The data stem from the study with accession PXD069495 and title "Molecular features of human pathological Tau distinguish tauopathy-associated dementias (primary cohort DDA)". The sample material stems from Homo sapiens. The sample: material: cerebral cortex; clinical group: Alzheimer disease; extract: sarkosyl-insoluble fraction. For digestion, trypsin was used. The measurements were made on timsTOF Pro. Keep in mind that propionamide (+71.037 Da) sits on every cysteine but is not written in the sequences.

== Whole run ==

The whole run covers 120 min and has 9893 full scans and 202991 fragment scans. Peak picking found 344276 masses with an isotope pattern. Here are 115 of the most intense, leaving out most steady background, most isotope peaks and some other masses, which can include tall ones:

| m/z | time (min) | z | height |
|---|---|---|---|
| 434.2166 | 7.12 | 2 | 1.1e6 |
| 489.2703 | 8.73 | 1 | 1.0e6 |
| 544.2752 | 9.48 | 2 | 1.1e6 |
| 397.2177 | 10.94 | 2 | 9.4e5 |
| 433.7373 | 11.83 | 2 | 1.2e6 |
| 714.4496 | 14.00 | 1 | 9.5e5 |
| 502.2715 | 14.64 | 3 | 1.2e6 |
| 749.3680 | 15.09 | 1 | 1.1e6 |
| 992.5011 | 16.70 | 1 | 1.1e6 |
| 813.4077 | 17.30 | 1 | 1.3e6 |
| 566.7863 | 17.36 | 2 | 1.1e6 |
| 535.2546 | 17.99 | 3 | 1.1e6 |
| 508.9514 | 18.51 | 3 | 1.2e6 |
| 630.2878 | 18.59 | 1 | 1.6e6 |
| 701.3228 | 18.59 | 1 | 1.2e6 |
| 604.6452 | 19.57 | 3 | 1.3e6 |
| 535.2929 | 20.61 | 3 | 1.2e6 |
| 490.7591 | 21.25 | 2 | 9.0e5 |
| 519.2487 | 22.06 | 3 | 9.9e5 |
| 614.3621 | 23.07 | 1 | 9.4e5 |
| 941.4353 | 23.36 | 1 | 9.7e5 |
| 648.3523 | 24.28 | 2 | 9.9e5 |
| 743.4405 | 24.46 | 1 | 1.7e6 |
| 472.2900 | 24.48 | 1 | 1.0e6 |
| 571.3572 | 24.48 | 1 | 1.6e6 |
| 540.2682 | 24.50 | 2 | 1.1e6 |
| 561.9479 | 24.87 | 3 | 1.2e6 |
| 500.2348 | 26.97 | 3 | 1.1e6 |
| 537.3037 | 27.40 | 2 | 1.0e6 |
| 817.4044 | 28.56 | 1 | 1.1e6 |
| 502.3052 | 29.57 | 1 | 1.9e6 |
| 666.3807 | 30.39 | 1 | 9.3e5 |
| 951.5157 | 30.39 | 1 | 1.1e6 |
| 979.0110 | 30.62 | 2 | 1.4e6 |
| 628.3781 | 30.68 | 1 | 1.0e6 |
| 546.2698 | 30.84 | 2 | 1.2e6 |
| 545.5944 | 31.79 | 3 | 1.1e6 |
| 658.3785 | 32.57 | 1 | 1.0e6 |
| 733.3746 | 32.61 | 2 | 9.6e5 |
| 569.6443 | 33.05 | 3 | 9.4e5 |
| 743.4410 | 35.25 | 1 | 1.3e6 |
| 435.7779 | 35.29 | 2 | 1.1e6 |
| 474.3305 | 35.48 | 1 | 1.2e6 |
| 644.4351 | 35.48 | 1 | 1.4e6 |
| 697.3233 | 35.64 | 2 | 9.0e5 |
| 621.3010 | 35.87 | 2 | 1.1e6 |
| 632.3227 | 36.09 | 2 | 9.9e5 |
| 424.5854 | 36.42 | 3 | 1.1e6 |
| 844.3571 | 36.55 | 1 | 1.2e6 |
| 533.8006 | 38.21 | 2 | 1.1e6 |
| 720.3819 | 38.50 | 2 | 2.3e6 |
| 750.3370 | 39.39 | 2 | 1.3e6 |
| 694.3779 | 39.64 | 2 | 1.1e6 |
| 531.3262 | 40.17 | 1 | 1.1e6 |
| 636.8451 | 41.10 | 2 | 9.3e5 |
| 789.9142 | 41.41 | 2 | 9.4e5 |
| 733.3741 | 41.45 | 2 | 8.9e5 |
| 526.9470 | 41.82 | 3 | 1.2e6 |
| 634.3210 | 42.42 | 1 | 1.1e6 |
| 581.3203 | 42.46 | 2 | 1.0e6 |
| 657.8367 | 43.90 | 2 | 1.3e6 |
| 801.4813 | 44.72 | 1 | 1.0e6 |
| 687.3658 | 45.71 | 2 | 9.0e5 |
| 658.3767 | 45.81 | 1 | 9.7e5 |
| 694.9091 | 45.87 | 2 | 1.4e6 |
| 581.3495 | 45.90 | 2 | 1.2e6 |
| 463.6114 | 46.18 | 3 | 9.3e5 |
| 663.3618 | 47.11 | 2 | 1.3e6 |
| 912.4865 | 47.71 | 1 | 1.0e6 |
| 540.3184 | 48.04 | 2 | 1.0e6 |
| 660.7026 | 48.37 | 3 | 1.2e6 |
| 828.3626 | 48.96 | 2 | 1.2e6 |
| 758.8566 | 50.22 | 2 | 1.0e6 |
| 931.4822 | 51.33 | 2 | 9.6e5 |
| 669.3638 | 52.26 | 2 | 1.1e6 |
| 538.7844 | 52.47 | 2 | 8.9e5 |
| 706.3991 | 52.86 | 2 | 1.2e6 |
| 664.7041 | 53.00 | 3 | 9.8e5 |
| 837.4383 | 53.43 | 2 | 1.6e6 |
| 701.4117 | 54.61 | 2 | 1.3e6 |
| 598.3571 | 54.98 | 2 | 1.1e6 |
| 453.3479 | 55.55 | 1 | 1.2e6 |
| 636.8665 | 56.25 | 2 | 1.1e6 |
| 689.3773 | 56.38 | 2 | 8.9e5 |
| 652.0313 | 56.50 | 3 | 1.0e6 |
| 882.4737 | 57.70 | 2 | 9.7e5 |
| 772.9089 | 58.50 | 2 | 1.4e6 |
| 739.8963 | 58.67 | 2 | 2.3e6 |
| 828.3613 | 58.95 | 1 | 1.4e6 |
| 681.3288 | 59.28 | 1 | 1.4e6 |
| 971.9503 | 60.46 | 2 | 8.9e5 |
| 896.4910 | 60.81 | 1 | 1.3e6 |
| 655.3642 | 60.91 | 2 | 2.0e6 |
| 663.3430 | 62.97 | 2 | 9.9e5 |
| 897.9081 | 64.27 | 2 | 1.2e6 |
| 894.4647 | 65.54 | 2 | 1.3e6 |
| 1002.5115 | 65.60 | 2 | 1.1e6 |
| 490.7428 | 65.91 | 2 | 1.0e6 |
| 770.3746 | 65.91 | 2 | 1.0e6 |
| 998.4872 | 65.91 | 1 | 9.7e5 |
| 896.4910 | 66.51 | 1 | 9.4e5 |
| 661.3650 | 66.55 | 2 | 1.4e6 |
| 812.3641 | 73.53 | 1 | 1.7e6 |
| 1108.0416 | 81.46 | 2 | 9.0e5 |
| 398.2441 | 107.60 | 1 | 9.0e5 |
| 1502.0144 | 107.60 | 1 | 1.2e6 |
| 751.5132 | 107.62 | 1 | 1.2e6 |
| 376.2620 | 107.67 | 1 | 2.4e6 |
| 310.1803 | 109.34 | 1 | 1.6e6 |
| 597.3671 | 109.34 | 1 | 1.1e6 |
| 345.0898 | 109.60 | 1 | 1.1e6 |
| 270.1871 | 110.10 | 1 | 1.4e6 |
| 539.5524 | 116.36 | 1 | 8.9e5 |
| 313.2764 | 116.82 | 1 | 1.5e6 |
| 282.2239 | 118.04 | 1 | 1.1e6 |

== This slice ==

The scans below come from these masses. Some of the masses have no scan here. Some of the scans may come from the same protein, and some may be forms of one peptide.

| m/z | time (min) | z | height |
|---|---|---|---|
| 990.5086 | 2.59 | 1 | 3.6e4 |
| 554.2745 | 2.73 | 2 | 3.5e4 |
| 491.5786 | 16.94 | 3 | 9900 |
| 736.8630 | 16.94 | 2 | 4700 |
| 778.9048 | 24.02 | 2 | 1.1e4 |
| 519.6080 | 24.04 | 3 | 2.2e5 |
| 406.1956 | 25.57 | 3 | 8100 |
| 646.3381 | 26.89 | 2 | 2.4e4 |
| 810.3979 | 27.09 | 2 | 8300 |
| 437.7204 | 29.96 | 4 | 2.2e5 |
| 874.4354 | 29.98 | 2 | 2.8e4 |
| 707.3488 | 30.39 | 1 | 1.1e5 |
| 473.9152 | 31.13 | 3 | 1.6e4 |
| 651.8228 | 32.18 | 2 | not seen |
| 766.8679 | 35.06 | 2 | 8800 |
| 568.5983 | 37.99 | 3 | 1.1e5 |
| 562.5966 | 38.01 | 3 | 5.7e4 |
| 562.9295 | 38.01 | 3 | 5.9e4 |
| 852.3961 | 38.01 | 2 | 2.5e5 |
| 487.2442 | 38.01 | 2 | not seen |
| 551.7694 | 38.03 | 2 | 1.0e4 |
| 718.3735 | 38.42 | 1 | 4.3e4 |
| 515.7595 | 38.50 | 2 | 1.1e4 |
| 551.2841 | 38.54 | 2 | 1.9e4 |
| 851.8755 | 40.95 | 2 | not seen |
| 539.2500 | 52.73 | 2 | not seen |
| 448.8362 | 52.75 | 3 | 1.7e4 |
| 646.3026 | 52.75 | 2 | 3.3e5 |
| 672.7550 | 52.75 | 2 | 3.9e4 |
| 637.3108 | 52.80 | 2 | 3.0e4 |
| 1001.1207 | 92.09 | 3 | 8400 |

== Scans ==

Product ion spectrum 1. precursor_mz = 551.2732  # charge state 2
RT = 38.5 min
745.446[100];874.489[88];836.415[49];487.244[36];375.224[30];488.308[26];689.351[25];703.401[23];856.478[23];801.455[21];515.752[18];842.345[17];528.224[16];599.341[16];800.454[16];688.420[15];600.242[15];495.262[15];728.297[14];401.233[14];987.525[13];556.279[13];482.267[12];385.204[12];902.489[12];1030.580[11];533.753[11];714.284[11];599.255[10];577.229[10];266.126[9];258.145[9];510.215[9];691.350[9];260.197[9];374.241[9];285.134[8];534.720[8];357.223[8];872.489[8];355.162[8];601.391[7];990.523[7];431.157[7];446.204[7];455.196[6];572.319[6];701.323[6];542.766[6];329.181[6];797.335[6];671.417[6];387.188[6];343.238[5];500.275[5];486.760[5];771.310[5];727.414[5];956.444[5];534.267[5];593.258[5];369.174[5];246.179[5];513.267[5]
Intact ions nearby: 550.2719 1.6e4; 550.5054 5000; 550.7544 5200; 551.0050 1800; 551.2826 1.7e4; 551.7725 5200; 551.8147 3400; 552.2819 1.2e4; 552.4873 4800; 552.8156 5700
Fragment ions:
m/z 260.197: y2+
m/z 374.241: y3+
m/z 689.351: y6+
m/z 836.415: y7+
m/z 487.244: y8++
m/z 515.752: y9++
m/z 266.126: b3+
m/z 528.224: b5+
m/z 599.255: b6+
m/z 728.297: b7+
m/z 842.345: b8+
m/z 956.444: y8-NH3+
m/z 510.215: b5-H2O+
m/z 542.766: parent-NH3++
Top hit: AGHFDAENIK (confidence 0.99)
From: Spectrin alpha chain, non-erythrocytic 1 (SPTAN1, Q13813)

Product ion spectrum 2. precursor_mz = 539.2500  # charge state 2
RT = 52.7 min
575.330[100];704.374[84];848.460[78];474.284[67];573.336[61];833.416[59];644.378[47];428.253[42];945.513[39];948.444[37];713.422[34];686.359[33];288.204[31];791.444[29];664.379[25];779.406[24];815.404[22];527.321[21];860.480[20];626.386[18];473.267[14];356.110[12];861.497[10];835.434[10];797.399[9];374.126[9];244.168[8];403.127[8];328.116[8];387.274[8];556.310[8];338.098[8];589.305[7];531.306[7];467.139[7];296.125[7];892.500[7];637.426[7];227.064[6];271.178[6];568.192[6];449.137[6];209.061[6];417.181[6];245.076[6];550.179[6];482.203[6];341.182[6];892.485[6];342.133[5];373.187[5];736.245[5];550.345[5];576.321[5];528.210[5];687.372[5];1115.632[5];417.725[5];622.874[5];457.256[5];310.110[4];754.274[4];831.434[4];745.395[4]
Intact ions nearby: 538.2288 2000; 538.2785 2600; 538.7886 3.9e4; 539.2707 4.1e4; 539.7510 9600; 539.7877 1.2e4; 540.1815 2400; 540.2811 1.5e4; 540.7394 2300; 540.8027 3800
Fragment ions:
m/z 288.204: y2+
m/z 474.284: y3+
m/z 575.330: y4+
m/z 704.374: y5+
m/z 833.416: y6+
m/z 948.444: y7+
m/z 245.076: b2+
m/z 271.178: y2-NH3+
m/z 457.256: y3-NH3+
m/z 686.359: y5-H2O+
m/z 815.404: y6-H2O+
m/z 227.064: b2-H2O+
m/z 356.110: b3-H2O+
m/z 417.181: int ETW
Top hit: EDEETWIR (confidence 0.99)
From: Spectrin alpha chain, non-erythrocytic 1 (SPTAN1, Q13813)

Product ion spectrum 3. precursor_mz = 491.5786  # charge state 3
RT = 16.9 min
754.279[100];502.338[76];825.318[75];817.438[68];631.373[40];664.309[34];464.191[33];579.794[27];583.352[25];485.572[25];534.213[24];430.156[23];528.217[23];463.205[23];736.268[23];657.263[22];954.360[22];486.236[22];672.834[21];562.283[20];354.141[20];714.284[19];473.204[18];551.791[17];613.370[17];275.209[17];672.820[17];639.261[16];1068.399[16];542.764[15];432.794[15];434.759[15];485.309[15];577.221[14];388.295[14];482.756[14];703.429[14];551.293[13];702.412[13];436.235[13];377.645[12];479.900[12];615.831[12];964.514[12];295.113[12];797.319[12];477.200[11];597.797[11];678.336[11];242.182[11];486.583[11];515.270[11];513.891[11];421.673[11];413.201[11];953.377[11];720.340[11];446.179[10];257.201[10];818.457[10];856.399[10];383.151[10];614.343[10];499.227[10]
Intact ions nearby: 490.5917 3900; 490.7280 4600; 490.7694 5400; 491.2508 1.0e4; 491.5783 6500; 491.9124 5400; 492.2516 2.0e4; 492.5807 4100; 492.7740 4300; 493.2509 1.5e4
Fragment ions:
m/z 275.209: y2+
m/z 388.295: y3+
m/z 502.338: y4+
m/z 631.373: y5+
m/z 702.412: y6+
m/z 817.438: y7+
m/z 964.514: y8+
m/z 482.756: y8++
m/z 551.293: y9++
m/z 579.794: y10++
m/z 672.834: y12++
m/z 421.673: b8++
m/z 485.309: y4-NH3+
m/z 613.370: y5-H2O+
m/z 614.343: y5-NH3+
m/z 664.309: y12-NH3++
m/z 354.141: b4-H2O+
m/z 639.261: b6-NH3+
m/z 754.279: b7-NH3+
m/z 377.645: b7-NH3++
m/z 825.318: b8-NH3+
m/z 953.377: b9-H2O+
m/z 954.360: b9-NH3+
m/z 477.200: b9-H2O++
m/z 1068.399: b10-NH3+
m/z 534.213: b10-H2O++
m/z 485.572: parent-H2O+++
m/z 430.156: int DAEN
m/z 551.791: y9++ isotope
Top hit: QDAGHFDAENIKK (confidence 0.99)
From: Spectrin alpha chain, non-erythrocytic 1 (SPTAN1, Q13813)

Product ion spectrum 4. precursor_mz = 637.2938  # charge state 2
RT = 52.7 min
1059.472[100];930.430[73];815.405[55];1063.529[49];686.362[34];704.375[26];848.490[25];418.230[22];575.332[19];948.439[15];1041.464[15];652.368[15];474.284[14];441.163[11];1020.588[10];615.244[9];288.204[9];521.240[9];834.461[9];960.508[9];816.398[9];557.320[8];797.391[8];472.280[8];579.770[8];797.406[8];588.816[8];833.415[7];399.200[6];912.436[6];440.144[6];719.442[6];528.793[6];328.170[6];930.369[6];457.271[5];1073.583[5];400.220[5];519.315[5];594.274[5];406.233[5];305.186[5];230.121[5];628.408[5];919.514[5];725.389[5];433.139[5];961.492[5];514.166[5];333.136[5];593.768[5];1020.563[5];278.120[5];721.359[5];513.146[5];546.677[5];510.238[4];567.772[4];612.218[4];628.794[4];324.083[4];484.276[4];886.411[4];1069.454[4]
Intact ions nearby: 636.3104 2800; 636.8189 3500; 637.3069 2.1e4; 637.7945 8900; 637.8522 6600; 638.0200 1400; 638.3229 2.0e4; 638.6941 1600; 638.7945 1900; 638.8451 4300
Fragment ions: -
Top hit: none found

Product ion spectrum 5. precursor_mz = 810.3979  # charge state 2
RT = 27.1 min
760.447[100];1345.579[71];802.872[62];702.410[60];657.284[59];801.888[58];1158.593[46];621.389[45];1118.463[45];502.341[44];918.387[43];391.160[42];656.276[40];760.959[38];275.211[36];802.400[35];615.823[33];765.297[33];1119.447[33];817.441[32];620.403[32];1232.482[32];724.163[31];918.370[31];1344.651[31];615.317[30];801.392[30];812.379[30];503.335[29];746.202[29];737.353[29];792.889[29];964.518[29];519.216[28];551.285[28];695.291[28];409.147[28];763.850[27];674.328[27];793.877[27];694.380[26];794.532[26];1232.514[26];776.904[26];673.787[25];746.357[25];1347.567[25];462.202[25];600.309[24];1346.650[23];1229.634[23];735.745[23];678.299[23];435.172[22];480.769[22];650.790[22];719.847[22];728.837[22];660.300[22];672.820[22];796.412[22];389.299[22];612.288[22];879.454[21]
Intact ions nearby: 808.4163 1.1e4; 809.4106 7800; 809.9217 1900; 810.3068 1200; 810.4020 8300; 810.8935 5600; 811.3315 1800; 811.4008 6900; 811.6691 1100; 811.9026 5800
Relative to scan 3, this peptide measures about 147.07 Da heavier. The peaks in common include scan 3's y2+, y4+, y6+, y7+, y8+, y9++ and y12++.
Fragment ions:
m/z 275.211: y2+
m/z 502.341: y4+
m/z 702.410: y6+
m/z 817.441: y7+
m/z 964.518: y8+
m/z 551.285: y9++
m/z 1158.593: y10+
m/z 1229.634: y11+
m/z 615.317: y11++
m/z 1344.651: y12+
m/z 672.820: y12++
m/z 391.160: b3+
m/z 462.202: b4+
m/z 519.216: b5+
m/z 656.276: b6+
m/z 918.370: b8+
m/z 1118.463: b10+
m/z 1232.482: b11+
m/z 1345.579: b12+
m/z 737.353: b13++
m/z 728.837: b13-NH3++
m/z 801.392: parent-H2O++
m/z 801.888: parent-NH3++
m/z 615.823: y11++ isotope
Top hit: FQDAGHFDAENIKK (confidence 0.99)
From: Spectrin alpha chain, non-erythrocytic 1 (SPTAN1, Q13813)

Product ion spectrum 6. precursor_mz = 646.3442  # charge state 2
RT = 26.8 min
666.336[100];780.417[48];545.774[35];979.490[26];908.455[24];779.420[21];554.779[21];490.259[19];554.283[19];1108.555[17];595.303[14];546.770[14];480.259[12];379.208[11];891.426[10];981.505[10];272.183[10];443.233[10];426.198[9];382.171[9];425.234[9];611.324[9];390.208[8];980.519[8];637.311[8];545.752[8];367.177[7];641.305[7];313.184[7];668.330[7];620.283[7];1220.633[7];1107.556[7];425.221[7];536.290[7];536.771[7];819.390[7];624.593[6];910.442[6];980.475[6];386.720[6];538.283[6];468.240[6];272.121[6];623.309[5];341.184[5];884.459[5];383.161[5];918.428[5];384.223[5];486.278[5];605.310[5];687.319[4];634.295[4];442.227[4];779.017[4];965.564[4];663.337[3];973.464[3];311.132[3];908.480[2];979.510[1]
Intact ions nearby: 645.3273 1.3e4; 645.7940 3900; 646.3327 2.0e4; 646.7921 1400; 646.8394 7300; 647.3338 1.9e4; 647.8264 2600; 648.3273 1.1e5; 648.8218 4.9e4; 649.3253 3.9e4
Fragment ions:
m/z 538.283: y4+
m/z 595.303: y5+
m/z 666.336: y6+
m/z 779.420: y7+
m/z 390.208: y7++
m/z 908.455: y8+
m/z 979.490: y9+
m/z 490.259: y9++
m/z 1107.556: y10+
m/z 554.283: y10++
m/z 1220.633: y11+
m/z 313.184: b3+
m/z 384.223: b4+
m/z 891.426: y8-NH3+
m/z 545.774: y10-NH3++
m/z 379.208: int IAGH
m/z 442.227: int LQAE
Top hit: ALQAEIAGHEPR (confidence 0.99)
From: Spectrin alpha chain, non-erythrocytic 1 (SPTAN1, Q13813)

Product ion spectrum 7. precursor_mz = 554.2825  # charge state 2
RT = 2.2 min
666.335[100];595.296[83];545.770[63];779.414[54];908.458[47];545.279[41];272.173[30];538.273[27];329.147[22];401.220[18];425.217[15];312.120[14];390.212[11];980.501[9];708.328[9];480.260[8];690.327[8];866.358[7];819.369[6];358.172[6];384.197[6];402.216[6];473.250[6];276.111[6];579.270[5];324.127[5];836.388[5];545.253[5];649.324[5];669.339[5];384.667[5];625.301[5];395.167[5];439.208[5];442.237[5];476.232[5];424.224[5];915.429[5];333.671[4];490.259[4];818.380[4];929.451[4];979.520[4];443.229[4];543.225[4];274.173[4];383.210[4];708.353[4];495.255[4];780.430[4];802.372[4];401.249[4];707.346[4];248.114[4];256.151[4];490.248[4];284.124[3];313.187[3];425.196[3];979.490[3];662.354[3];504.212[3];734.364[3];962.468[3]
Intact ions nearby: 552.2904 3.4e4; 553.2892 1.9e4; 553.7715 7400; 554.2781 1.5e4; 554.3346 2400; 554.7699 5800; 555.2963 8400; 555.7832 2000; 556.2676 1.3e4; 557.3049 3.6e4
Compared with scan 6, the neutral mass is about 184.12 Da lighter. The peaks in common include that scan's y4+, y5+, y6+, y7+, y7++, y8+, y9+ and y9++.
Fragment ions:
m/z 272.173: y2+
m/z 401.220: y3+
m/z 538.273: y4+
m/z 595.296: y5+
m/z 666.335: y6+
m/z 333.671: y6++
m/z 779.414: y7+
m/z 390.212: y7++
m/z 908.458: y8+
m/z 979.490: y9+
m/z 490.248: y9++
m/z 329.147: b3+
m/z 442.237: b4+
m/z 707.346: b7+
m/z 836.388: b8+
m/z 383.210: y3-H2O+
m/z 962.468: y9-NH3+
m/z 312.120: b3-NH3+
m/z 424.224: b4-H2O+
m/z 425.196: b4-NH3+
m/z 495.255: b5-H2O+
m/z 690.327: b7-NH3+
m/z 818.380: b8-H2O+
m/z 819.369: b8-NH3+
m/z 915.429: b9-H2O+
m/z 545.279: parent-H2O++
m/z 545.770: parent-NH3++
m/z 395.167: int AGHE
Top hit: QAEIAGHEPR (confidence 0.99)
From: Spectrin alpha chain, non-erythrocytic 1 (SPTAN1, Q13813)

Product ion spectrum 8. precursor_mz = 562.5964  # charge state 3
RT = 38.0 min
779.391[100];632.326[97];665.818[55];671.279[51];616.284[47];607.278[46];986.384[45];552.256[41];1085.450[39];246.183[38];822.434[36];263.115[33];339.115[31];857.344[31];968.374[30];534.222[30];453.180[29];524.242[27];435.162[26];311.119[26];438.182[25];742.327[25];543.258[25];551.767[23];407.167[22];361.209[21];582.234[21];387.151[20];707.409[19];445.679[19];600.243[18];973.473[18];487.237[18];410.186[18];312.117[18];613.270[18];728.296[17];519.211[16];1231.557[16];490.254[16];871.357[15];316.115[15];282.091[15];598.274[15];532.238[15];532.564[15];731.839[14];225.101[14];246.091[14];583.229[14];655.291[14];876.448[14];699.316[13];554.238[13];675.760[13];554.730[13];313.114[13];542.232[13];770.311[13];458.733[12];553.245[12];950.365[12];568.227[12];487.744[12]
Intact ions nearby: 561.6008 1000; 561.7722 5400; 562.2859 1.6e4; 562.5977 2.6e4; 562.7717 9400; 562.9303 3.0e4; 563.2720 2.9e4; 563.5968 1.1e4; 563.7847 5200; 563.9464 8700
Fragment ions: -
Top hit: no confident match

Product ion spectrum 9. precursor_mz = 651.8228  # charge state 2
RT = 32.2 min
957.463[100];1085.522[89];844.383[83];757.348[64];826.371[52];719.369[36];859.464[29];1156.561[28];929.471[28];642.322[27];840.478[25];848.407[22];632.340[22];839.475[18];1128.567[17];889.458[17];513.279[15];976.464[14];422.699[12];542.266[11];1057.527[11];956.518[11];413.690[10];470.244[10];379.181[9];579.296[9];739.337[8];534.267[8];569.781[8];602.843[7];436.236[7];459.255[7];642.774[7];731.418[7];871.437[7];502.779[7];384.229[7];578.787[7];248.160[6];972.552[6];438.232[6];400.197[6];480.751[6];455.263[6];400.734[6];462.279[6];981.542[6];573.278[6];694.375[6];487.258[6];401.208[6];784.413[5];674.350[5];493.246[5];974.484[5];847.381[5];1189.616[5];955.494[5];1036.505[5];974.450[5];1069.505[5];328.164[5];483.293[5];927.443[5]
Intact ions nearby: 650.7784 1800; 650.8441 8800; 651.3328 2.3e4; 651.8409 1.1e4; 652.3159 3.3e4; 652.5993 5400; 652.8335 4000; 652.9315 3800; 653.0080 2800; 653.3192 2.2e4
Fragment ions:
m/z 459.255: y4+
m/z 400.197: b3+
m/z 513.279: b4+
m/z 642.322: b5+
m/z 757.348: b6+
m/z 379.181: b6++
m/z 844.383: b7+
m/z 422.699: b7++
m/z 957.463: b8+
m/z 1085.522: b9+
m/z 1156.561: b10+
m/z 578.787: b10++
m/z 328.164: y3-H2O+
m/z 739.337: b6-H2O+
m/z 826.371: b7-H2O+
m/z 413.690: b7-H2O++
m/z 534.267: b9-H2O++
m/z 569.781: b10-H2O++
m/z 929.471: a8+
m/z 1057.527: a9+
m/z 1128.567: a10+
Top hit: RQDLEDSLQAQ (confidence 0.99)
From: Spectrin alpha chain, non-erythrocytic 1 (SPTAN1, Q13813)

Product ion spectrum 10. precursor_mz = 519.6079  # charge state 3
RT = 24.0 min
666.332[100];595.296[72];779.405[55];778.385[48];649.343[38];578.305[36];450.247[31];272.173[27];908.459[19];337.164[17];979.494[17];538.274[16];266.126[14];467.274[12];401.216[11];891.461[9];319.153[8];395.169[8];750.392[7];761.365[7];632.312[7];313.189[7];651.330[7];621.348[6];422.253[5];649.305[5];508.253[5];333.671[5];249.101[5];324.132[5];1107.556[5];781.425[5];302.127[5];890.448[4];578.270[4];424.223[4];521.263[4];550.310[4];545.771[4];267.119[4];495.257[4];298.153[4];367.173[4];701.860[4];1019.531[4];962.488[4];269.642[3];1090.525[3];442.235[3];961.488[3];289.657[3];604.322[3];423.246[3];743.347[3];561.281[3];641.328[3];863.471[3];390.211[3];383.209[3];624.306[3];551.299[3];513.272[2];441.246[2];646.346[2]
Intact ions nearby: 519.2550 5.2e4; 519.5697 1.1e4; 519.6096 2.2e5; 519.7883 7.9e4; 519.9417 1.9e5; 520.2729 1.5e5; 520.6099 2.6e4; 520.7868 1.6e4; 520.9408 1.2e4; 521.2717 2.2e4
Against scan 6, this peptide measures about 265.13 Da heavier. Recurring here: scan 6's y4+, y5+, y6+, y7++, y8+, y9+ and y10+. Moved by the same mass: that scan's b3+ to 578.305 (b5+ here), b4+ to 649.343 (b6+ here).
Fragment ions:
m/z 272.173: y2+
m/z 401.216: y3+
m/z 538.274: y4+
m/z 269.642: y4++
m/z 595.296: y5+
m/z 298.153: y5++
m/z 666.332: y6+
m/z 333.671: y6++
m/z 390.211: y7++
m/z 908.459: y8+
m/z 979.494: y9+
m/z 1107.556: y10+
m/z 646.346: y12++
m/z 266.126: b2+
m/z 337.164: b3+
m/z 450.247: b4+
m/z 578.305: b5+
m/z 289.657: b5++
m/z 649.343: b6+
m/z 778.385: b7+
m/z 891.461: b8+
m/z 1019.531: b10+
m/z 383.209: y3-H2O+
m/z 578.270: y5-NH3+
m/z 649.305: y6-NH3+
m/z 890.448: y8-H2O+
m/z 961.488: y9-H2O+
m/z 1090.525: y10-NH3+
m/z 545.771: y10-NH3++
m/z 701.860: y13-NH3++
m/z 249.101: b2-NH3+
m/z 319.153: b3-H2O+
m/z 561.281: b5-NH3+
m/z 632.312: b6-NH3+
m/z 761.365: b7-NH3+
m/z 422.253: a4+
m/z 550.310: a5+
m/z 621.348: a6+
m/z 750.392: a7+
m/z 863.471: a8+
m/z 313.189: int QAL
m/z 324.132: int GHE
m/z 395.169: int AGHE
m/z 441.246: int QALQ
m/z 962.488: y9-H2O+ isotope
Top hit: HQALQAEIAGHEPR (confidence 0.99)
From: Spectrin alpha chain, non-erythrocytic 1 (SPTAN1, Q13813)

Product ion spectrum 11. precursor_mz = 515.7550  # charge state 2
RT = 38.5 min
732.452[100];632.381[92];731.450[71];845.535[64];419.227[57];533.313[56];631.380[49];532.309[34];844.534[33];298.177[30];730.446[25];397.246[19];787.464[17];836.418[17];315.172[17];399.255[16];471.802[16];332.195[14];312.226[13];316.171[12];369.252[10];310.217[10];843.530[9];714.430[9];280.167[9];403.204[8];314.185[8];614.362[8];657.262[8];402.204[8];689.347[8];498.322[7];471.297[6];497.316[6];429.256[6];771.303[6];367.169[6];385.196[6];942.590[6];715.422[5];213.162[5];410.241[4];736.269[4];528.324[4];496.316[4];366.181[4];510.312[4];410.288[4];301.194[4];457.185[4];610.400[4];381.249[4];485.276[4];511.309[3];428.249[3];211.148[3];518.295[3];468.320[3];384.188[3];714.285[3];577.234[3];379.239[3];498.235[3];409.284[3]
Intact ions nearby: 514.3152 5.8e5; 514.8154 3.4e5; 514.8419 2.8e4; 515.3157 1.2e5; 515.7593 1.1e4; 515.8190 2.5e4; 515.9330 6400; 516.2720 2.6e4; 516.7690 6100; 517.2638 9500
Against scan 1, the neutral mass is about 71.04 Da lighter. Shared peaks include that scan's y6+ and y7+. Shifted by that mass: that scan's b5+ to 457.185 (b4+ here), b7+ to 657.262 (b6+ here), b8+ to 771.303 (b7+ here).
Fragment ions:
m/z 689.347: y6+
m/z 836.418: y7+
m/z 457.185: b4+
m/z 657.262: b6+
m/z 771.303: b7+
m/z 485.276: y4-H2O+
Top hit: GHFDAENIK (confidence 0.70)
From: Spectrin alpha chain, non-erythrocytic 1 (SPTAN1, Q13813), if the peptide is right

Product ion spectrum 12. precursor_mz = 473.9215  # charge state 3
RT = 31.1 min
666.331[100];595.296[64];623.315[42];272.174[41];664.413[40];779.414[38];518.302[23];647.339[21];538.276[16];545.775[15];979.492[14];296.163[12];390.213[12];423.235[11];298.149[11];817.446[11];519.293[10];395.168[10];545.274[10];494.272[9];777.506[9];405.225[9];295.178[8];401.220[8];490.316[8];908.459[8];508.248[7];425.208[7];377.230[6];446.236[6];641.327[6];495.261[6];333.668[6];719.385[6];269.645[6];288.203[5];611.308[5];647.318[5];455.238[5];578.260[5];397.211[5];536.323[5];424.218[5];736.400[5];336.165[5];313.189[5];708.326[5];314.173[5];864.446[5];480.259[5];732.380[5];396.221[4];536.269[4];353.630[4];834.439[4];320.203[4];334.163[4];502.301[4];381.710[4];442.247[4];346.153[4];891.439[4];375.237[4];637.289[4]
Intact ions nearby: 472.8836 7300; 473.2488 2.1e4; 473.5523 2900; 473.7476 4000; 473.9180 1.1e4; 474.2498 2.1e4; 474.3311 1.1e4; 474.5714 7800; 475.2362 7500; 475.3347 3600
Against scan 6, this peptide measures about 128.07 Da heavier. The peaks in common include scan 6's y4+, y5+, y6+, y7+, y7++, y8+ and y9+.
Fragment ions:
m/z 272.174: y2+
m/z 401.220: y3+
m/z 538.276: y4+
m/z 269.645: y4++
m/z 595.296: y5+
m/z 298.149: y5++
m/z 666.331: y6+
m/z 333.668: y6++
m/z 779.414: y7+
m/z 390.213: y7++
m/z 908.459: y8+
m/z 979.492: y9+
m/z 313.189: b3+
m/z 641.327: b6+
m/z 623.315: b12++
m/z 578.260: y5-NH3+
m/z 891.439: y8-NH3+
m/z 545.274: y10-H2O++
m/z 545.775: y10-NH3++
m/z 295.178: b3-H2O+
m/z 296.163: b3-NH3+
m/z 423.235: b4-H2O+
m/z 424.218: b4-NH3+
m/z 494.272: b5-H2O+
m/z 495.261: b5-NH3+
m/z 736.400: b7-H2O+
m/z 864.446: b9-H2O+
m/z 314.173: int AEI
m/z 395.168: int AGHE
Top hit: QALQAEIAGHEPR (confidence 0.99)
From: Spectrin alpha chain, non-erythrocytic 1 (SPTAN1, Q13813)

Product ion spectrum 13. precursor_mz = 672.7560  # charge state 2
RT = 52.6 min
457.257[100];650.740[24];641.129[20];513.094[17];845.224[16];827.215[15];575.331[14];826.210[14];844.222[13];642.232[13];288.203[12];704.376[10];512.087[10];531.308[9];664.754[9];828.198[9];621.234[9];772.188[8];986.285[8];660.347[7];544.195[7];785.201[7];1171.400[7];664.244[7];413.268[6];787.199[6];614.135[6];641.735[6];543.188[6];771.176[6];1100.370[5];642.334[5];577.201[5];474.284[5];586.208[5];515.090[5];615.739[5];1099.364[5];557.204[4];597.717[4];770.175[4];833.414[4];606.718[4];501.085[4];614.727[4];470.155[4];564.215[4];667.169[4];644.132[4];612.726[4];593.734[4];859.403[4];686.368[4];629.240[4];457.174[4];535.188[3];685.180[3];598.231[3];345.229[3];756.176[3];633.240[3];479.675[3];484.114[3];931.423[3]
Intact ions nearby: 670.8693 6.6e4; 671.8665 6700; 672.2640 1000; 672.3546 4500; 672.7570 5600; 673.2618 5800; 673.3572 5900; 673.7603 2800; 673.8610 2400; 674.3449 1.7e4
Against scan 2, this peptide measures about 267.01 Da heavier. Recurring here: that scan's y2+, y3+, y4+, y5+ and y6+. Shifted by that mass: scan 2's b2+ to 512.087 (b4+ here).
Fragment ions:
m/z 288.203: y2+
m/z 474.284: y3+
m/z 575.331: y4+
m/z 704.376: y5+
m/z 833.414: y6+
m/z 512.087: b4+
m/z 641.129: b5+
m/z 770.175: b6+
m/z 457.257: y3-NH3+
m/z 686.368: y5-H2O+
m/z 931.423: y7-NH3+
m/z 664.244: parent-NH3++
Top hit: DVEDEETWIR and an iron(III) ion in place of three protons (+52.911 Da), position not fixed by the fragments (confidence 0.90)
From: Spectrin alpha chain, non-erythrocytic 1 (SPTAN1, Q13813)

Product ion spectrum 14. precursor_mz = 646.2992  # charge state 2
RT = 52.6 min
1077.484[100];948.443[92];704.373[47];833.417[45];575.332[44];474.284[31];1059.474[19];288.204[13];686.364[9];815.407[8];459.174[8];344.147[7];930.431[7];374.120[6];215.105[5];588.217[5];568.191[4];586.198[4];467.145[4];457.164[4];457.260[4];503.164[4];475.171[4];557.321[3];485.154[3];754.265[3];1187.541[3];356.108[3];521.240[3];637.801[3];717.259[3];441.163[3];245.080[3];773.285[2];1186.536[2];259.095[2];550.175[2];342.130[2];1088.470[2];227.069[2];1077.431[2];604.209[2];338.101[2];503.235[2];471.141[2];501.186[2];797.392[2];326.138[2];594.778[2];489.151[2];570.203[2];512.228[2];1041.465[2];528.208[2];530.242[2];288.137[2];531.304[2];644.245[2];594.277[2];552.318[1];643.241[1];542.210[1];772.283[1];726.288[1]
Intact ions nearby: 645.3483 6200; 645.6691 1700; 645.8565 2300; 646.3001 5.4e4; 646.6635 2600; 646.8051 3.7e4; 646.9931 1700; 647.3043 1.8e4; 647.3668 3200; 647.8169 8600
Against scan 13, this peptide measures about 52.91 Da lighter. Shared peaks include that scan's y2+, y3+, y4+, y5+ and y6+. Moved by the same mass: that scan's b4+ to 459.174, b5+ to 588.217, b6+ to 717.259.
Fragment ions:
m/z 288.204: y2+
m/z 474.284: y3+
m/z 575.332: y4+
m/z 704.373: y5+
m/z 833.417: y6+
m/z 948.443: y7+
m/z 1077.484: y8+
m/z 215.105: b2+
m/z 344.147: b3+
m/z 459.174: b4+
m/z 588.217: b5+
m/z 717.259: b6+
m/z 457.260: y3-NH3+
m/z 557.321: y4-H2O+
m/z 686.364: y5-H2O+
m/z 815.407: y6-H2O+
m/z 930.431: y7-H2O+
m/z 1059.474: y8-H2O+
m/z 530.242: y8-H2O++
m/z 326.138: b3-H2O+
m/z 441.163: b4-H2O+
m/z 570.203: b5-H2O+
m/z 227.069: int ED-H2O
m/z 245.080: int ED
m/z 259.095: int EE
m/z 288.137: int TW
m/z 356.108: int EDE-H2O
m/z 374.120: int EDE
m/z 475.171: int DEET
m/z 503.164: int EDEE
Top hit: DVEDEETWIR (confidence 0.99)
From: Spectrin alpha chain, non-erythrocytic 1 (SPTAN1, Q13813)

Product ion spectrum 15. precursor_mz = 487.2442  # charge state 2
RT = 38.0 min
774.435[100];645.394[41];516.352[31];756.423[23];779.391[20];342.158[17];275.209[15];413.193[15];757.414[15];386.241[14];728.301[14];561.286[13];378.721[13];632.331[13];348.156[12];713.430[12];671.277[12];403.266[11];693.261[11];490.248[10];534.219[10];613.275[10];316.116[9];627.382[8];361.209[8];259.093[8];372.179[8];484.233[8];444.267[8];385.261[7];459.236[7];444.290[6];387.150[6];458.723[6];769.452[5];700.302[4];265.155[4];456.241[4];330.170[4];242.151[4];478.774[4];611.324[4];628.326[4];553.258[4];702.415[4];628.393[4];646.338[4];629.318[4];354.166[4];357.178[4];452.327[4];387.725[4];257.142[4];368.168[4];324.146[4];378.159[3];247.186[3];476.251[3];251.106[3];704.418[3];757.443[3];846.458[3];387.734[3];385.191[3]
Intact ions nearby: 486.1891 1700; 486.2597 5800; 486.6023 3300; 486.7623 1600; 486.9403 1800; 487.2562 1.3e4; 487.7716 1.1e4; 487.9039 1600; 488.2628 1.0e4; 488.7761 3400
Fragment ions:
m/z 361.209: y3+
m/z 490.248: y4+
m/z 561.286: y5+
m/z 632.331: y6+
m/z 779.391: y7+
m/z 458.723: y8++
m/z 342.158: b3+
m/z 413.193: b4+
m/z 484.233: b5+
m/z 613.275: b6+
m/z 728.301: b7+
m/z 324.146: b3-H2O+
m/z 700.302: a7+
m/z 316.116: int AED
m/z 387.150: int AAED
Top hit: GHFAAEDVK (confidence 0.99)
From: Spectrin alpha chain, non-erythrocytic 1 (SPTAN1, Q13813)

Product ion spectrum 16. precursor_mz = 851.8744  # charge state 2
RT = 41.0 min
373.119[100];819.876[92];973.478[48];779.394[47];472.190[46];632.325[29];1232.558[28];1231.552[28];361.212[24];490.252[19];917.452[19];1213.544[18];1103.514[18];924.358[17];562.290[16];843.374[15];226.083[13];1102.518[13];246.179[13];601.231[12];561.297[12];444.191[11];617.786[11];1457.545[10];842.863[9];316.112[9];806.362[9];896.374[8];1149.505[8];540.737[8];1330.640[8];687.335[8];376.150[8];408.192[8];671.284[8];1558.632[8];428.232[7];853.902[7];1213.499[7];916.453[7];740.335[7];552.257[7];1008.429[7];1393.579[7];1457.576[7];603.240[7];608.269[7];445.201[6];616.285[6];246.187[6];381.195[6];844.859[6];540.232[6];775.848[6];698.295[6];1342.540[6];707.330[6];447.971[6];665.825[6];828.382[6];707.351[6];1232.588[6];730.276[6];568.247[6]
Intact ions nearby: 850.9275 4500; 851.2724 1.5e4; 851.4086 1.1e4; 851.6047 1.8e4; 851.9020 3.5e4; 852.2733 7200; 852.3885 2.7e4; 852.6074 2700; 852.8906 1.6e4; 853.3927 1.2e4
Against scan 15, the neutral mass is about 729.26 Da heavier. Shared peaks include that scan's y3+, y4+, y5+, y6+ and y7+. Moved by the same mass: scan 15's b5+ to 1213.499 (b12+ here), b6+ to 1342.540 (b13+ here), b7+ to 1457.576 (b14+ here).
Fragment ions:
m/z 246.179: y2+
m/z 361.212: y3+
m/z 490.252: y4+
m/z 561.297: y5+
m/z 632.325: y6+
m/z 779.394: y7+
m/z 916.453: y8+
m/z 973.478: y9+
m/z 1102.518: y10+
m/z 1231.552: y11+
m/z 616.285: y11++
m/z 1330.640: y12+
m/z 665.825: y12++
m/z 226.083: b3+
m/z 373.119: b4+
m/z 472.190: b5+
m/z 601.231: b6+
m/z 730.276: b7+
m/z 924.358: b9+
m/z 1213.499: b12+
m/z 1342.540: b13+
m/z 1457.576: b14+
m/z 1213.544: y11-H2O+
m/z 408.192: b5-CH4SO+
m/z 1149.505: b12-CH4SO+
m/z 1393.579: b14-CH4SO+
m/z 444.191: a5+
m/z 819.876: parent-CH4SO++
m/z 842.863: parent-H2O++
m/z 843.374: parent-NH3++
m/z 316.112: int EEG
m/z 1103.514: y10+ isotope
m/z 1232.558: y11+ isotope
Top hit: GN(-17.03)AM(+15.99)VEEGHFAAEDVK (confidence 0.70)
From: Spectrin alpha chain, non-erythrocytic 1 (SPTAN1, Q13813), if the peptide is right

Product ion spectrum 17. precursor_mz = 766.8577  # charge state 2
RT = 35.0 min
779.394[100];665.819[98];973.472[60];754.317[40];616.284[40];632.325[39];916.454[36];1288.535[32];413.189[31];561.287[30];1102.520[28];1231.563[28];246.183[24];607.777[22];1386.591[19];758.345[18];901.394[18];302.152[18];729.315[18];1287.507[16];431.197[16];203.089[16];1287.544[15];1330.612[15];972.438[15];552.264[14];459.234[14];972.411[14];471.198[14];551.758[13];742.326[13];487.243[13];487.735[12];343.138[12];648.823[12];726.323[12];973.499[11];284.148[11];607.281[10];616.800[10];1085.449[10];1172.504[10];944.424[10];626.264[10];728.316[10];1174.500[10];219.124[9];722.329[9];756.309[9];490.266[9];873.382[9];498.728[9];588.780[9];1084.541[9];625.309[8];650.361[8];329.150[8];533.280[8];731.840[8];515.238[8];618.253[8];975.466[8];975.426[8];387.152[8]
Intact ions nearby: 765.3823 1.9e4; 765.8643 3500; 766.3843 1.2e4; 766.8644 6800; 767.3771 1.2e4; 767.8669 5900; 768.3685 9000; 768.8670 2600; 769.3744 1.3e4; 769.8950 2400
Relative to scan 15, the neutral mass is about 559.23 Da heavier. Shared peaks include that scan's y5+, y6+ and y7+. Shifted by that mass: that scan's b3+ to 901.394 (b8+ here), b4+ to 972.438 (b9+ here), b6+ to 1172.504 (b11+ here), b7+ to 1287.544 (b12+ here).
Fragment ions:
m/z 246.183: y2+
m/z 561.287: y5+
m/z 632.325: y6+
m/z 779.394: y7+
m/z 916.454: y8+
m/z 973.472: y9+
m/z 487.243: y9++
m/z 1102.520: y10+
m/z 551.758: y10++
m/z 1231.563: y11+
m/z 616.284: y11++
m/z 1330.612: y12+
m/z 665.819: y12++
m/z 203.089: b2+
m/z 302.152: b3+
m/z 431.197: b4+
m/z 754.317: b7+
m/z 901.394: b8+
m/z 972.438: b9+
m/z 1172.504: b11+
m/z 1287.544: b12+
m/z 1386.591: b13+
m/z 607.281: y11-H2O++
m/z 607.777: y11-NH3++
m/z 722.329: y13-H2O++
m/z 284.148: b3-H2O+
m/z 413.189: b4-H2O+
m/z 726.323: a7+
m/z 758.345: parent-NH3++
m/z 387.152: int AAED
m/z 471.198: int EGHF
m/z 552.264: y10++ isotope
Top hit: AMVEEGHFAAEDVK (confidence 0.99)
From: Spectrin alpha chain, non-erythrocytic 1 (SPTAN1, Q13813)

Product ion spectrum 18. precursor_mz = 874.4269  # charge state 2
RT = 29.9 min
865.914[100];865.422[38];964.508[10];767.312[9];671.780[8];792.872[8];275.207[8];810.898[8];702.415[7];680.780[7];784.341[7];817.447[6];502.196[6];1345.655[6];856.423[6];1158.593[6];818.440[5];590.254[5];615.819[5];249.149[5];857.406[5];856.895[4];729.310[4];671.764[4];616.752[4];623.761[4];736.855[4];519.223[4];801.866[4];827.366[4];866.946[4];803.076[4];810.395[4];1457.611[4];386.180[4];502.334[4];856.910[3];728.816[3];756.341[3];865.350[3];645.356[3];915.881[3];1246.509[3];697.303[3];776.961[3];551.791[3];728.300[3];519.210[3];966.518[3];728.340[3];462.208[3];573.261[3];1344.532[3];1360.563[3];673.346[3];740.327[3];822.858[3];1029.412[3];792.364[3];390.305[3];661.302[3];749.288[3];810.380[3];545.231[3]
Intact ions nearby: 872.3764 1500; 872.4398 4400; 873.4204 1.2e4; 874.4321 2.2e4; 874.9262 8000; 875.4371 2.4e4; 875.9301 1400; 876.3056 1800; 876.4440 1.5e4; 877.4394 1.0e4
Compared with scan 5, the neutral mass is about 128.06 Da heavier. The peaks in common include that scan's y2+, y4+, y6+, y7+, y8+ and y10+. Shifted by that mass: scan 5's b3+ to 519.223 (b4+ here), b4+ to 590.254 (b5+ here), b6+ to 784.341 (b7+ here), b10+ to 1246.509 (b11+ here), b11+ to 1360.563 (b12+ here).
Fragment ions:
m/z 275.207: y2+
m/z 502.334: y4+
m/z 702.415: y6+
m/z 817.447: y7+
m/z 964.508: y8+
m/z 1158.593: y10+
m/z 736.855: y13++
m/z 810.395: y14++
m/z 519.223: b4+
m/z 590.254: b5+
m/z 784.341: b7+
m/z 1246.509: b11+
m/z 623.761: b11++
m/z 1360.563: b12+
m/z 680.780: b12++
m/z 728.340: y13-NH3++
m/z 801.866: y14-NH3++
m/z 386.180: b3-H2O+
m/z 502.196: b4-NH3+
m/z 767.312: b7-NH3+
m/z 1029.412: b9-NH3+
m/z 671.780: b12-H2O++
m/z 728.816: b13-NH3++
m/z 792.364: b14-H2O++
m/z 792.872: b14-NH3++
m/z 756.341: a7+
m/z 865.422: parent-H2O++
m/z 865.914: parent-NH3++
Top hit: QFQDAGHFDAENIKK (confidence 0.99)
From: Spectrin alpha chain, non-erythrocytic 1 (SPTAN1, Q13813)

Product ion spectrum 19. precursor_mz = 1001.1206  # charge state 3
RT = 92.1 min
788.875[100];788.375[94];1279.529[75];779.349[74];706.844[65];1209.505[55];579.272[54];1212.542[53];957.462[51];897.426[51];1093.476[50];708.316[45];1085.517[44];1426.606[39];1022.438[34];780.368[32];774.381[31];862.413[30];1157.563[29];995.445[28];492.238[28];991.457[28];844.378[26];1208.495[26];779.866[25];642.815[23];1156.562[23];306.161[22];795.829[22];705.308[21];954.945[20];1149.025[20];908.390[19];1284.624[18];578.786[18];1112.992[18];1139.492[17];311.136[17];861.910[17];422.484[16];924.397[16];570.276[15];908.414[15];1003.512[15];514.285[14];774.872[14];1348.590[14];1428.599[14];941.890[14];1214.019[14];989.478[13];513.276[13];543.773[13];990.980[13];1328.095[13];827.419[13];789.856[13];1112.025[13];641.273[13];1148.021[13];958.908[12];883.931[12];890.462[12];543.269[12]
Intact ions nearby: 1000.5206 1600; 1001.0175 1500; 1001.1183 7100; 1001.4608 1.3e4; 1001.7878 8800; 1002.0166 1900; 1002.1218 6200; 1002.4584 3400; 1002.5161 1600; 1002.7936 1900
Against scan 9, this peptide measures about 1698.71 Da heavier. The peaks in common include that scan's b4+, b7+, b8+, b9+, b10+ and b10++.
Fragment ions:
m/z 306.161: y2+
m/z 492.238: y3+
m/z 579.272: y4+
m/z 708.316: y5+
m/z 779.349: y6+
m/z 908.390: y7+
m/z 1022.438: y8+
m/z 1093.476: y9+
m/z 1208.495: y10+
m/z 1279.529: y11+
m/z 1426.606: y12+
m/z 958.908: y16++
m/z 513.276: b4+
m/z 844.378: b7+
m/z 957.462: b8+
m/z 1085.517: b9+
m/z 543.269: b9++
m/z 1156.562: b10+
m/z 578.786: b10++
m/z 1284.624: b11+
m/z 642.815: b11++
m/z 706.844: b12++
m/z 788.375: b13++
m/z 861.910: b14++
m/z 897.426: b15++
m/z 954.945: b16++
m/z 1348.590: b23++
m/z 570.276: b10-NH3++
m/z 779.866: b13-NH3++
m/z 995.445: parent-NH3+++
m/z 543.773: b9++ isotope
m/z 780.368: b13-NH3++ isotope
m/z 788.875: b13++ isotope
m/z 862.413: b14++ isotope
m/z 1157.563: b10+ isotope
Top hit: RQDLEDSLQAQQYFADANEAESWMR (confidence 0.99)
From: Spectrin alpha chain, non-erythrocytic 1 (SPTAN1, Q13813)

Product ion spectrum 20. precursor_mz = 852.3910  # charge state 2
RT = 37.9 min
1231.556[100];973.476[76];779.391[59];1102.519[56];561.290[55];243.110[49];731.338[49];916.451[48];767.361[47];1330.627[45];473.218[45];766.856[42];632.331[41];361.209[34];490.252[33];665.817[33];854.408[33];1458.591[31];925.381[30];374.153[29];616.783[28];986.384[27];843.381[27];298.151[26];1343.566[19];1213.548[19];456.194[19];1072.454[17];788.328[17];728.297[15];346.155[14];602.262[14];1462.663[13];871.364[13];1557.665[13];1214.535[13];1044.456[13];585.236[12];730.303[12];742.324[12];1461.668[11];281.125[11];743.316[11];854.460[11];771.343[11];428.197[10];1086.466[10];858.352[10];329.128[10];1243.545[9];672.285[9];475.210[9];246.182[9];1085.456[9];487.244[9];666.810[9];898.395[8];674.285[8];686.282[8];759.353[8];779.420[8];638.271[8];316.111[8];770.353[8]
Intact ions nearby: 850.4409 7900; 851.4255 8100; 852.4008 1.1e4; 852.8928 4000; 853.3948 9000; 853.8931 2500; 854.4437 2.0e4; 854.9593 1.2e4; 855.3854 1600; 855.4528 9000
Relative to scan 17, this peptide measures about 171.07 Da heavier. Recurring here: that scan's y7+, y8+, y9+, y9++, y10+, y11+, y12+ and y12++. Moved by the same mass: that scan's b2+ to 374.153 (b4+ here), b3+ to 473.218 (b5+ here), b4+ to 602.262 (b6+ here), b7+ to 925.381 (b9+ here), b8+ to 1072.454 (b10+ here).
Fragment ions:
m/z 246.182: y2+
m/z 361.209: y3+
m/z 490.252: y4+
m/z 561.290: y5+
m/z 632.331: y6+
m/z 779.391: y7+
m/z 916.451: y8+
m/z 973.476: y9+
m/z 487.244: y9++
m/z 1102.519: y10+
m/z 1231.556: y11+
m/z 1330.627: y12+
m/z 665.817: y12++
m/z 1461.668: y13+
m/z 731.338: y13++
m/z 766.856: y14++
m/z 243.110: b3+
m/z 374.153: b4+
m/z 473.218: b5+
m/z 602.262: b6+
m/z 788.328: b8+
m/z 925.381: b9+
m/z 1072.454: b10+
m/z 1214.535: b12+
m/z 1343.566: b13+
m/z 672.285: b13++
m/z 1458.591: b14+
m/z 1557.665: b15+
m/z 1213.548: y11-H2O+
m/z 456.194: b5-NH3+
m/z 585.236: b6-NH3+
m/z 346.155: a4+
m/z 1044.456: a10+
m/z 843.381: parent-H2O++
m/z 767.361: y14++ isotope
m/z 1462.663: y13+ isotope
Top hit: GNAMVEEGHFAAEDVK (confidence 0.99)
From: Spectrin alpha chain, non-erythrocytic 1 (SPTAN1, Q13813)

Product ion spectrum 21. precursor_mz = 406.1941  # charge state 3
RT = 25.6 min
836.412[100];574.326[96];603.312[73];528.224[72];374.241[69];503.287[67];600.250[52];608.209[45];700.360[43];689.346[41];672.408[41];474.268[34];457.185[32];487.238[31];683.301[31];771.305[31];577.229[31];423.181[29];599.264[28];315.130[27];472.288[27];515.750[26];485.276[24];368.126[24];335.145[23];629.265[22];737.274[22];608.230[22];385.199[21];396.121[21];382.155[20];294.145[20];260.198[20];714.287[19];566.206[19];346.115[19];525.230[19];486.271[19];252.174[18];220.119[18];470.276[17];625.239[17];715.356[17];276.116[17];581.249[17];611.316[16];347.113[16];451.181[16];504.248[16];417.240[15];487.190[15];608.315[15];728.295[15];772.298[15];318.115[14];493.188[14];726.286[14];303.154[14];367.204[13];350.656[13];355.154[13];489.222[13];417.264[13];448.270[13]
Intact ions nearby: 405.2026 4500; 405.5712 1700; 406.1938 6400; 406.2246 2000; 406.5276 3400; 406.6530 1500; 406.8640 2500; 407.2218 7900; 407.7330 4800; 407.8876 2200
Against scan 1, the neutral mass is about 115.03 Da heavier. The peaks in common include scan 1's y2+, y3+, y6+, y7+, y8++ and y9++. Shifted by that mass: scan 1's b6+ to 714.287 (b7+ here).
Fragment ions:
m/z 260.198: y2+
m/z 374.241: y3+
m/z 503.287: y4+
m/z 574.326: y5+
m/z 689.346: y6+
m/z 836.412: y7+
m/z 487.238: y8++
m/z 515.750: y9++
m/z 528.224: b5+
m/z 714.287: b7+
m/z 485.276: y4-H2O+
m/z 625.239: b6-H2O+
m/z 315.130: int AEN
m/z 457.185: int GHFD
Top hit: DAGHFDAENIK (confidence 0.99)
From: Spectrin alpha chain, non-erythrocytic 1 (SPTAN1, Q13813)

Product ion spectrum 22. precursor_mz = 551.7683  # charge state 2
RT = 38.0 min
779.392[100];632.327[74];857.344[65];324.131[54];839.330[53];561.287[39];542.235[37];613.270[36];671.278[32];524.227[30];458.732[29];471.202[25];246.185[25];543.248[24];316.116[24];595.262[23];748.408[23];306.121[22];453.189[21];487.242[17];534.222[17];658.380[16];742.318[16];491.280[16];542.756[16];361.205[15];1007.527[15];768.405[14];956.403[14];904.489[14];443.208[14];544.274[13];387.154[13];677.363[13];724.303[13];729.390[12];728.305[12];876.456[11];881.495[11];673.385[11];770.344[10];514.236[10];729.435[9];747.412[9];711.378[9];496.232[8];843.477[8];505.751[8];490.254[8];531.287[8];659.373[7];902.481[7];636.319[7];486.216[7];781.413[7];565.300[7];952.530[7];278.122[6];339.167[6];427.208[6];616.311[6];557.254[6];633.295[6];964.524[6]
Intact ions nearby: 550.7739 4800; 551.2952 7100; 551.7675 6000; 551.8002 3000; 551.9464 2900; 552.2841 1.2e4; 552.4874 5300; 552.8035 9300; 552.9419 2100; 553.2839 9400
Against scan 15, the neutral mass is about 129.05 Da heavier. Recurring here: that scan's y3+, y4+, y5+, y6+, y7+ and y8++. Moved by the same mass: that scan's b3+ to 471.202 (b4+ here), b4+ to 542.235 (b5+ here), b5+ to 613.270 (b6+ here), b6+ to 742.318 (b7+ here), b7+ to 857.344 (b8+ here).
Fragment ions:
m/z 246.185: y2+
m/z 361.205: y3+
m/z 490.254: y4+
m/z 561.287: y5+
m/z 632.327: y6+
m/z 779.392: y7+
m/z 458.732: y8++
m/z 487.242: y9++
m/z 324.131: b3+
m/z 471.202: b4+
m/z 542.235: b5+
m/z 613.270: b6+
m/z 742.318: b7+
m/z 857.344: b8+
m/z 956.403: b9+
m/z 306.121: b3-H2O+
m/z 453.189: b4-H2O+
m/z 524.227: b5-H2O+
m/z 595.262: b6-H2O+
m/z 724.303: b7-H2O+
m/z 839.330: b8-H2O+
m/z 443.208: a4+
m/z 542.756: parent-H2O++
m/z 543.248: parent-NH3++
m/z 316.116: int AED
m/z 387.154: int AAED
m/z 427.208: int HFAA
Top hit: EGHFAAEDVK (confidence 0.99)
From: Spectrin alpha chain, non-erythrocytic 1 (SPTAN1, Q13813)

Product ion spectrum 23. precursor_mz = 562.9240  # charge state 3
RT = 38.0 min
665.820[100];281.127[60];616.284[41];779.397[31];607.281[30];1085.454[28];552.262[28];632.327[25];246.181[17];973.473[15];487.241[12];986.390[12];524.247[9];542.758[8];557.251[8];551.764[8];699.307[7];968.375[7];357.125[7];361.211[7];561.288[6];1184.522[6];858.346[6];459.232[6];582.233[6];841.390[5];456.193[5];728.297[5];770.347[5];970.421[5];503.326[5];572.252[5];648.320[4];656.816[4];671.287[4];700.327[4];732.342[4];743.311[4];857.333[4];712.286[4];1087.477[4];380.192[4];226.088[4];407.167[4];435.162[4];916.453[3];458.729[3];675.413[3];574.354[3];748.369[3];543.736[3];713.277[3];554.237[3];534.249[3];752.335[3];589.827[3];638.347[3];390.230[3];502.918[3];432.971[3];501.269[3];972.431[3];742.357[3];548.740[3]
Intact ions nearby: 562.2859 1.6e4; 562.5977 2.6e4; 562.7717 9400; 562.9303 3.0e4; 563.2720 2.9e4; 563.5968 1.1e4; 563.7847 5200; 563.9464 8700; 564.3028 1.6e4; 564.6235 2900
Compared with scan 20, this peptide measures about 17.02 Da lighter. Recurring here: scan 20's y3+, y5+, y6+, y7+, y8+, y9+, y9++ and y12++. Moved by the same mass: scan 20's b5+ to 456.193.
Fragment ions:
m/z 246.181: y2+
m/z 361.211: y3+
m/z 561.288: y5+
m/z 632.327: y6+
m/z 779.397: y7+
m/z 916.453: y8+
m/z 458.729: y8++
m/z 973.473: y9+
m/z 487.241: y9++
m/z 551.764: y10++
m/z 616.284: y11++
m/z 665.820: y12++
m/z 357.125: b4+
m/z 456.193: b5+
m/z 542.758: y10-H2O++
m/z 607.281: y11-H2O++
m/z 656.816: y12-H2O++
m/z 712.286: b14-H2O++
m/z 557.251: parent-NH3+++
Top hit: GN(-17.03)AMVEEGHFAAEDVK (confidence 0.70)
From: Spectrin alpha chain, non-erythrocytic 1 (SPTAN1, Q13813), if the peptide is right

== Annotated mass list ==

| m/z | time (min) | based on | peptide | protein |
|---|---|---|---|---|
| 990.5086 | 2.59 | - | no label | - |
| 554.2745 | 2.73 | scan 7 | QAEIAGHEPR | SPTAN1 |
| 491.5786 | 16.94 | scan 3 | QDAGHFDAENIKK | SPTAN1 |
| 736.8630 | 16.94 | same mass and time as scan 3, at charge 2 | QDAGHFDAENIKK | SPTAN1 |
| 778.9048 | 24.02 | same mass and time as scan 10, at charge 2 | HQALQAEIAGHEPR | SPTAN1 |
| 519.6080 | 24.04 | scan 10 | HQALQAEIAGHEPR | SPTAN1 |
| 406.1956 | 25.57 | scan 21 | DAGHFDAENIK | SPTAN1 |
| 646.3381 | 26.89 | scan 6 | ALQAEIAGHEPR | SPTAN1 |
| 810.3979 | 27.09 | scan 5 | FQDAGHFDAENIKK | SPTAN1 |
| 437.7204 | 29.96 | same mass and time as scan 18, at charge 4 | QFQDAGHFDAENIKK | SPTAN1 |
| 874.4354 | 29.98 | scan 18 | QFQDAGHFDAENIKK | SPTAN1 |
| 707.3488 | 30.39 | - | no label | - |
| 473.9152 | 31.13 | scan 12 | QALQAEIAGHEPR | SPTAN1 |
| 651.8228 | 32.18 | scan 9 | RQDLEDSLQAQ | SPTAN1 |
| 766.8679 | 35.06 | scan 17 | AMVEEGHFAAEDVK | SPTAN1 |
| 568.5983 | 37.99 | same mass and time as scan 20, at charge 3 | GNAMVEEGHFAAEDVK | SPTAN1 |
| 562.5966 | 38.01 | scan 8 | no label | - |
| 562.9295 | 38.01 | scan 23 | GN(-17.03)AMVEEGHFAAEDVK (uncertain) | SPTAN1, if the peptide is right |
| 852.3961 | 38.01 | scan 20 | GNAMVEEGHFAAEDVK | SPTAN1 |
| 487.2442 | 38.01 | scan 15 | GHFAAEDVK | SPTAN1 |
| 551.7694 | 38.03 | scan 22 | EGHFAAEDVK | SPTAN1 |
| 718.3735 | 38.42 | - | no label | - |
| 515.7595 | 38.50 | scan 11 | GHFDAENIK (uncertain) | SPTAN1, if the peptide is right |
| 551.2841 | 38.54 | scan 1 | AGHFDAENIK | SPTAN1 |
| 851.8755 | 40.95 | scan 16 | GN(-17.03)AM(+15.99)VEEGHFAAEDVK (uncertain) | SPTAN1, if the peptide is right |
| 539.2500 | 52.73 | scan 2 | EDEETWIR | SPTAN1 |
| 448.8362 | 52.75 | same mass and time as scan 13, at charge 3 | DVEDEETWIR with an iron(III) ion in place of three protons (+52.911 Da); the site is not settled | SPTAN1 |
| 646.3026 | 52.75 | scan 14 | DVEDEETWIR | SPTAN1 |
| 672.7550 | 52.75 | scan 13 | DVEDEETWIR, carrying an iron(III) ion in place of three protons (+52.911 Da) at an undetermined site | SPTAN1 |
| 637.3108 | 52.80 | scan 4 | no label | - |
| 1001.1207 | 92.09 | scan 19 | RQDLEDSLQAQQYFADANEAESWMR | SPTAN1 |

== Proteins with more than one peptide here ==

- Scans 1, 2, 3, 5, 6, 7, 9, 10, 12, 13, 14, 15, 17, 18, 19, 20, 21 and 22: 17 peptides of Spectrin alpha chain, non-erythrocytic 1 (SPTAN1, Q13813). These scans cover residues 743-757, 792-801, 826-839, 847-862 and 883-907 of its 2472 residues. Scans 11, 16 and 23 may belong here too.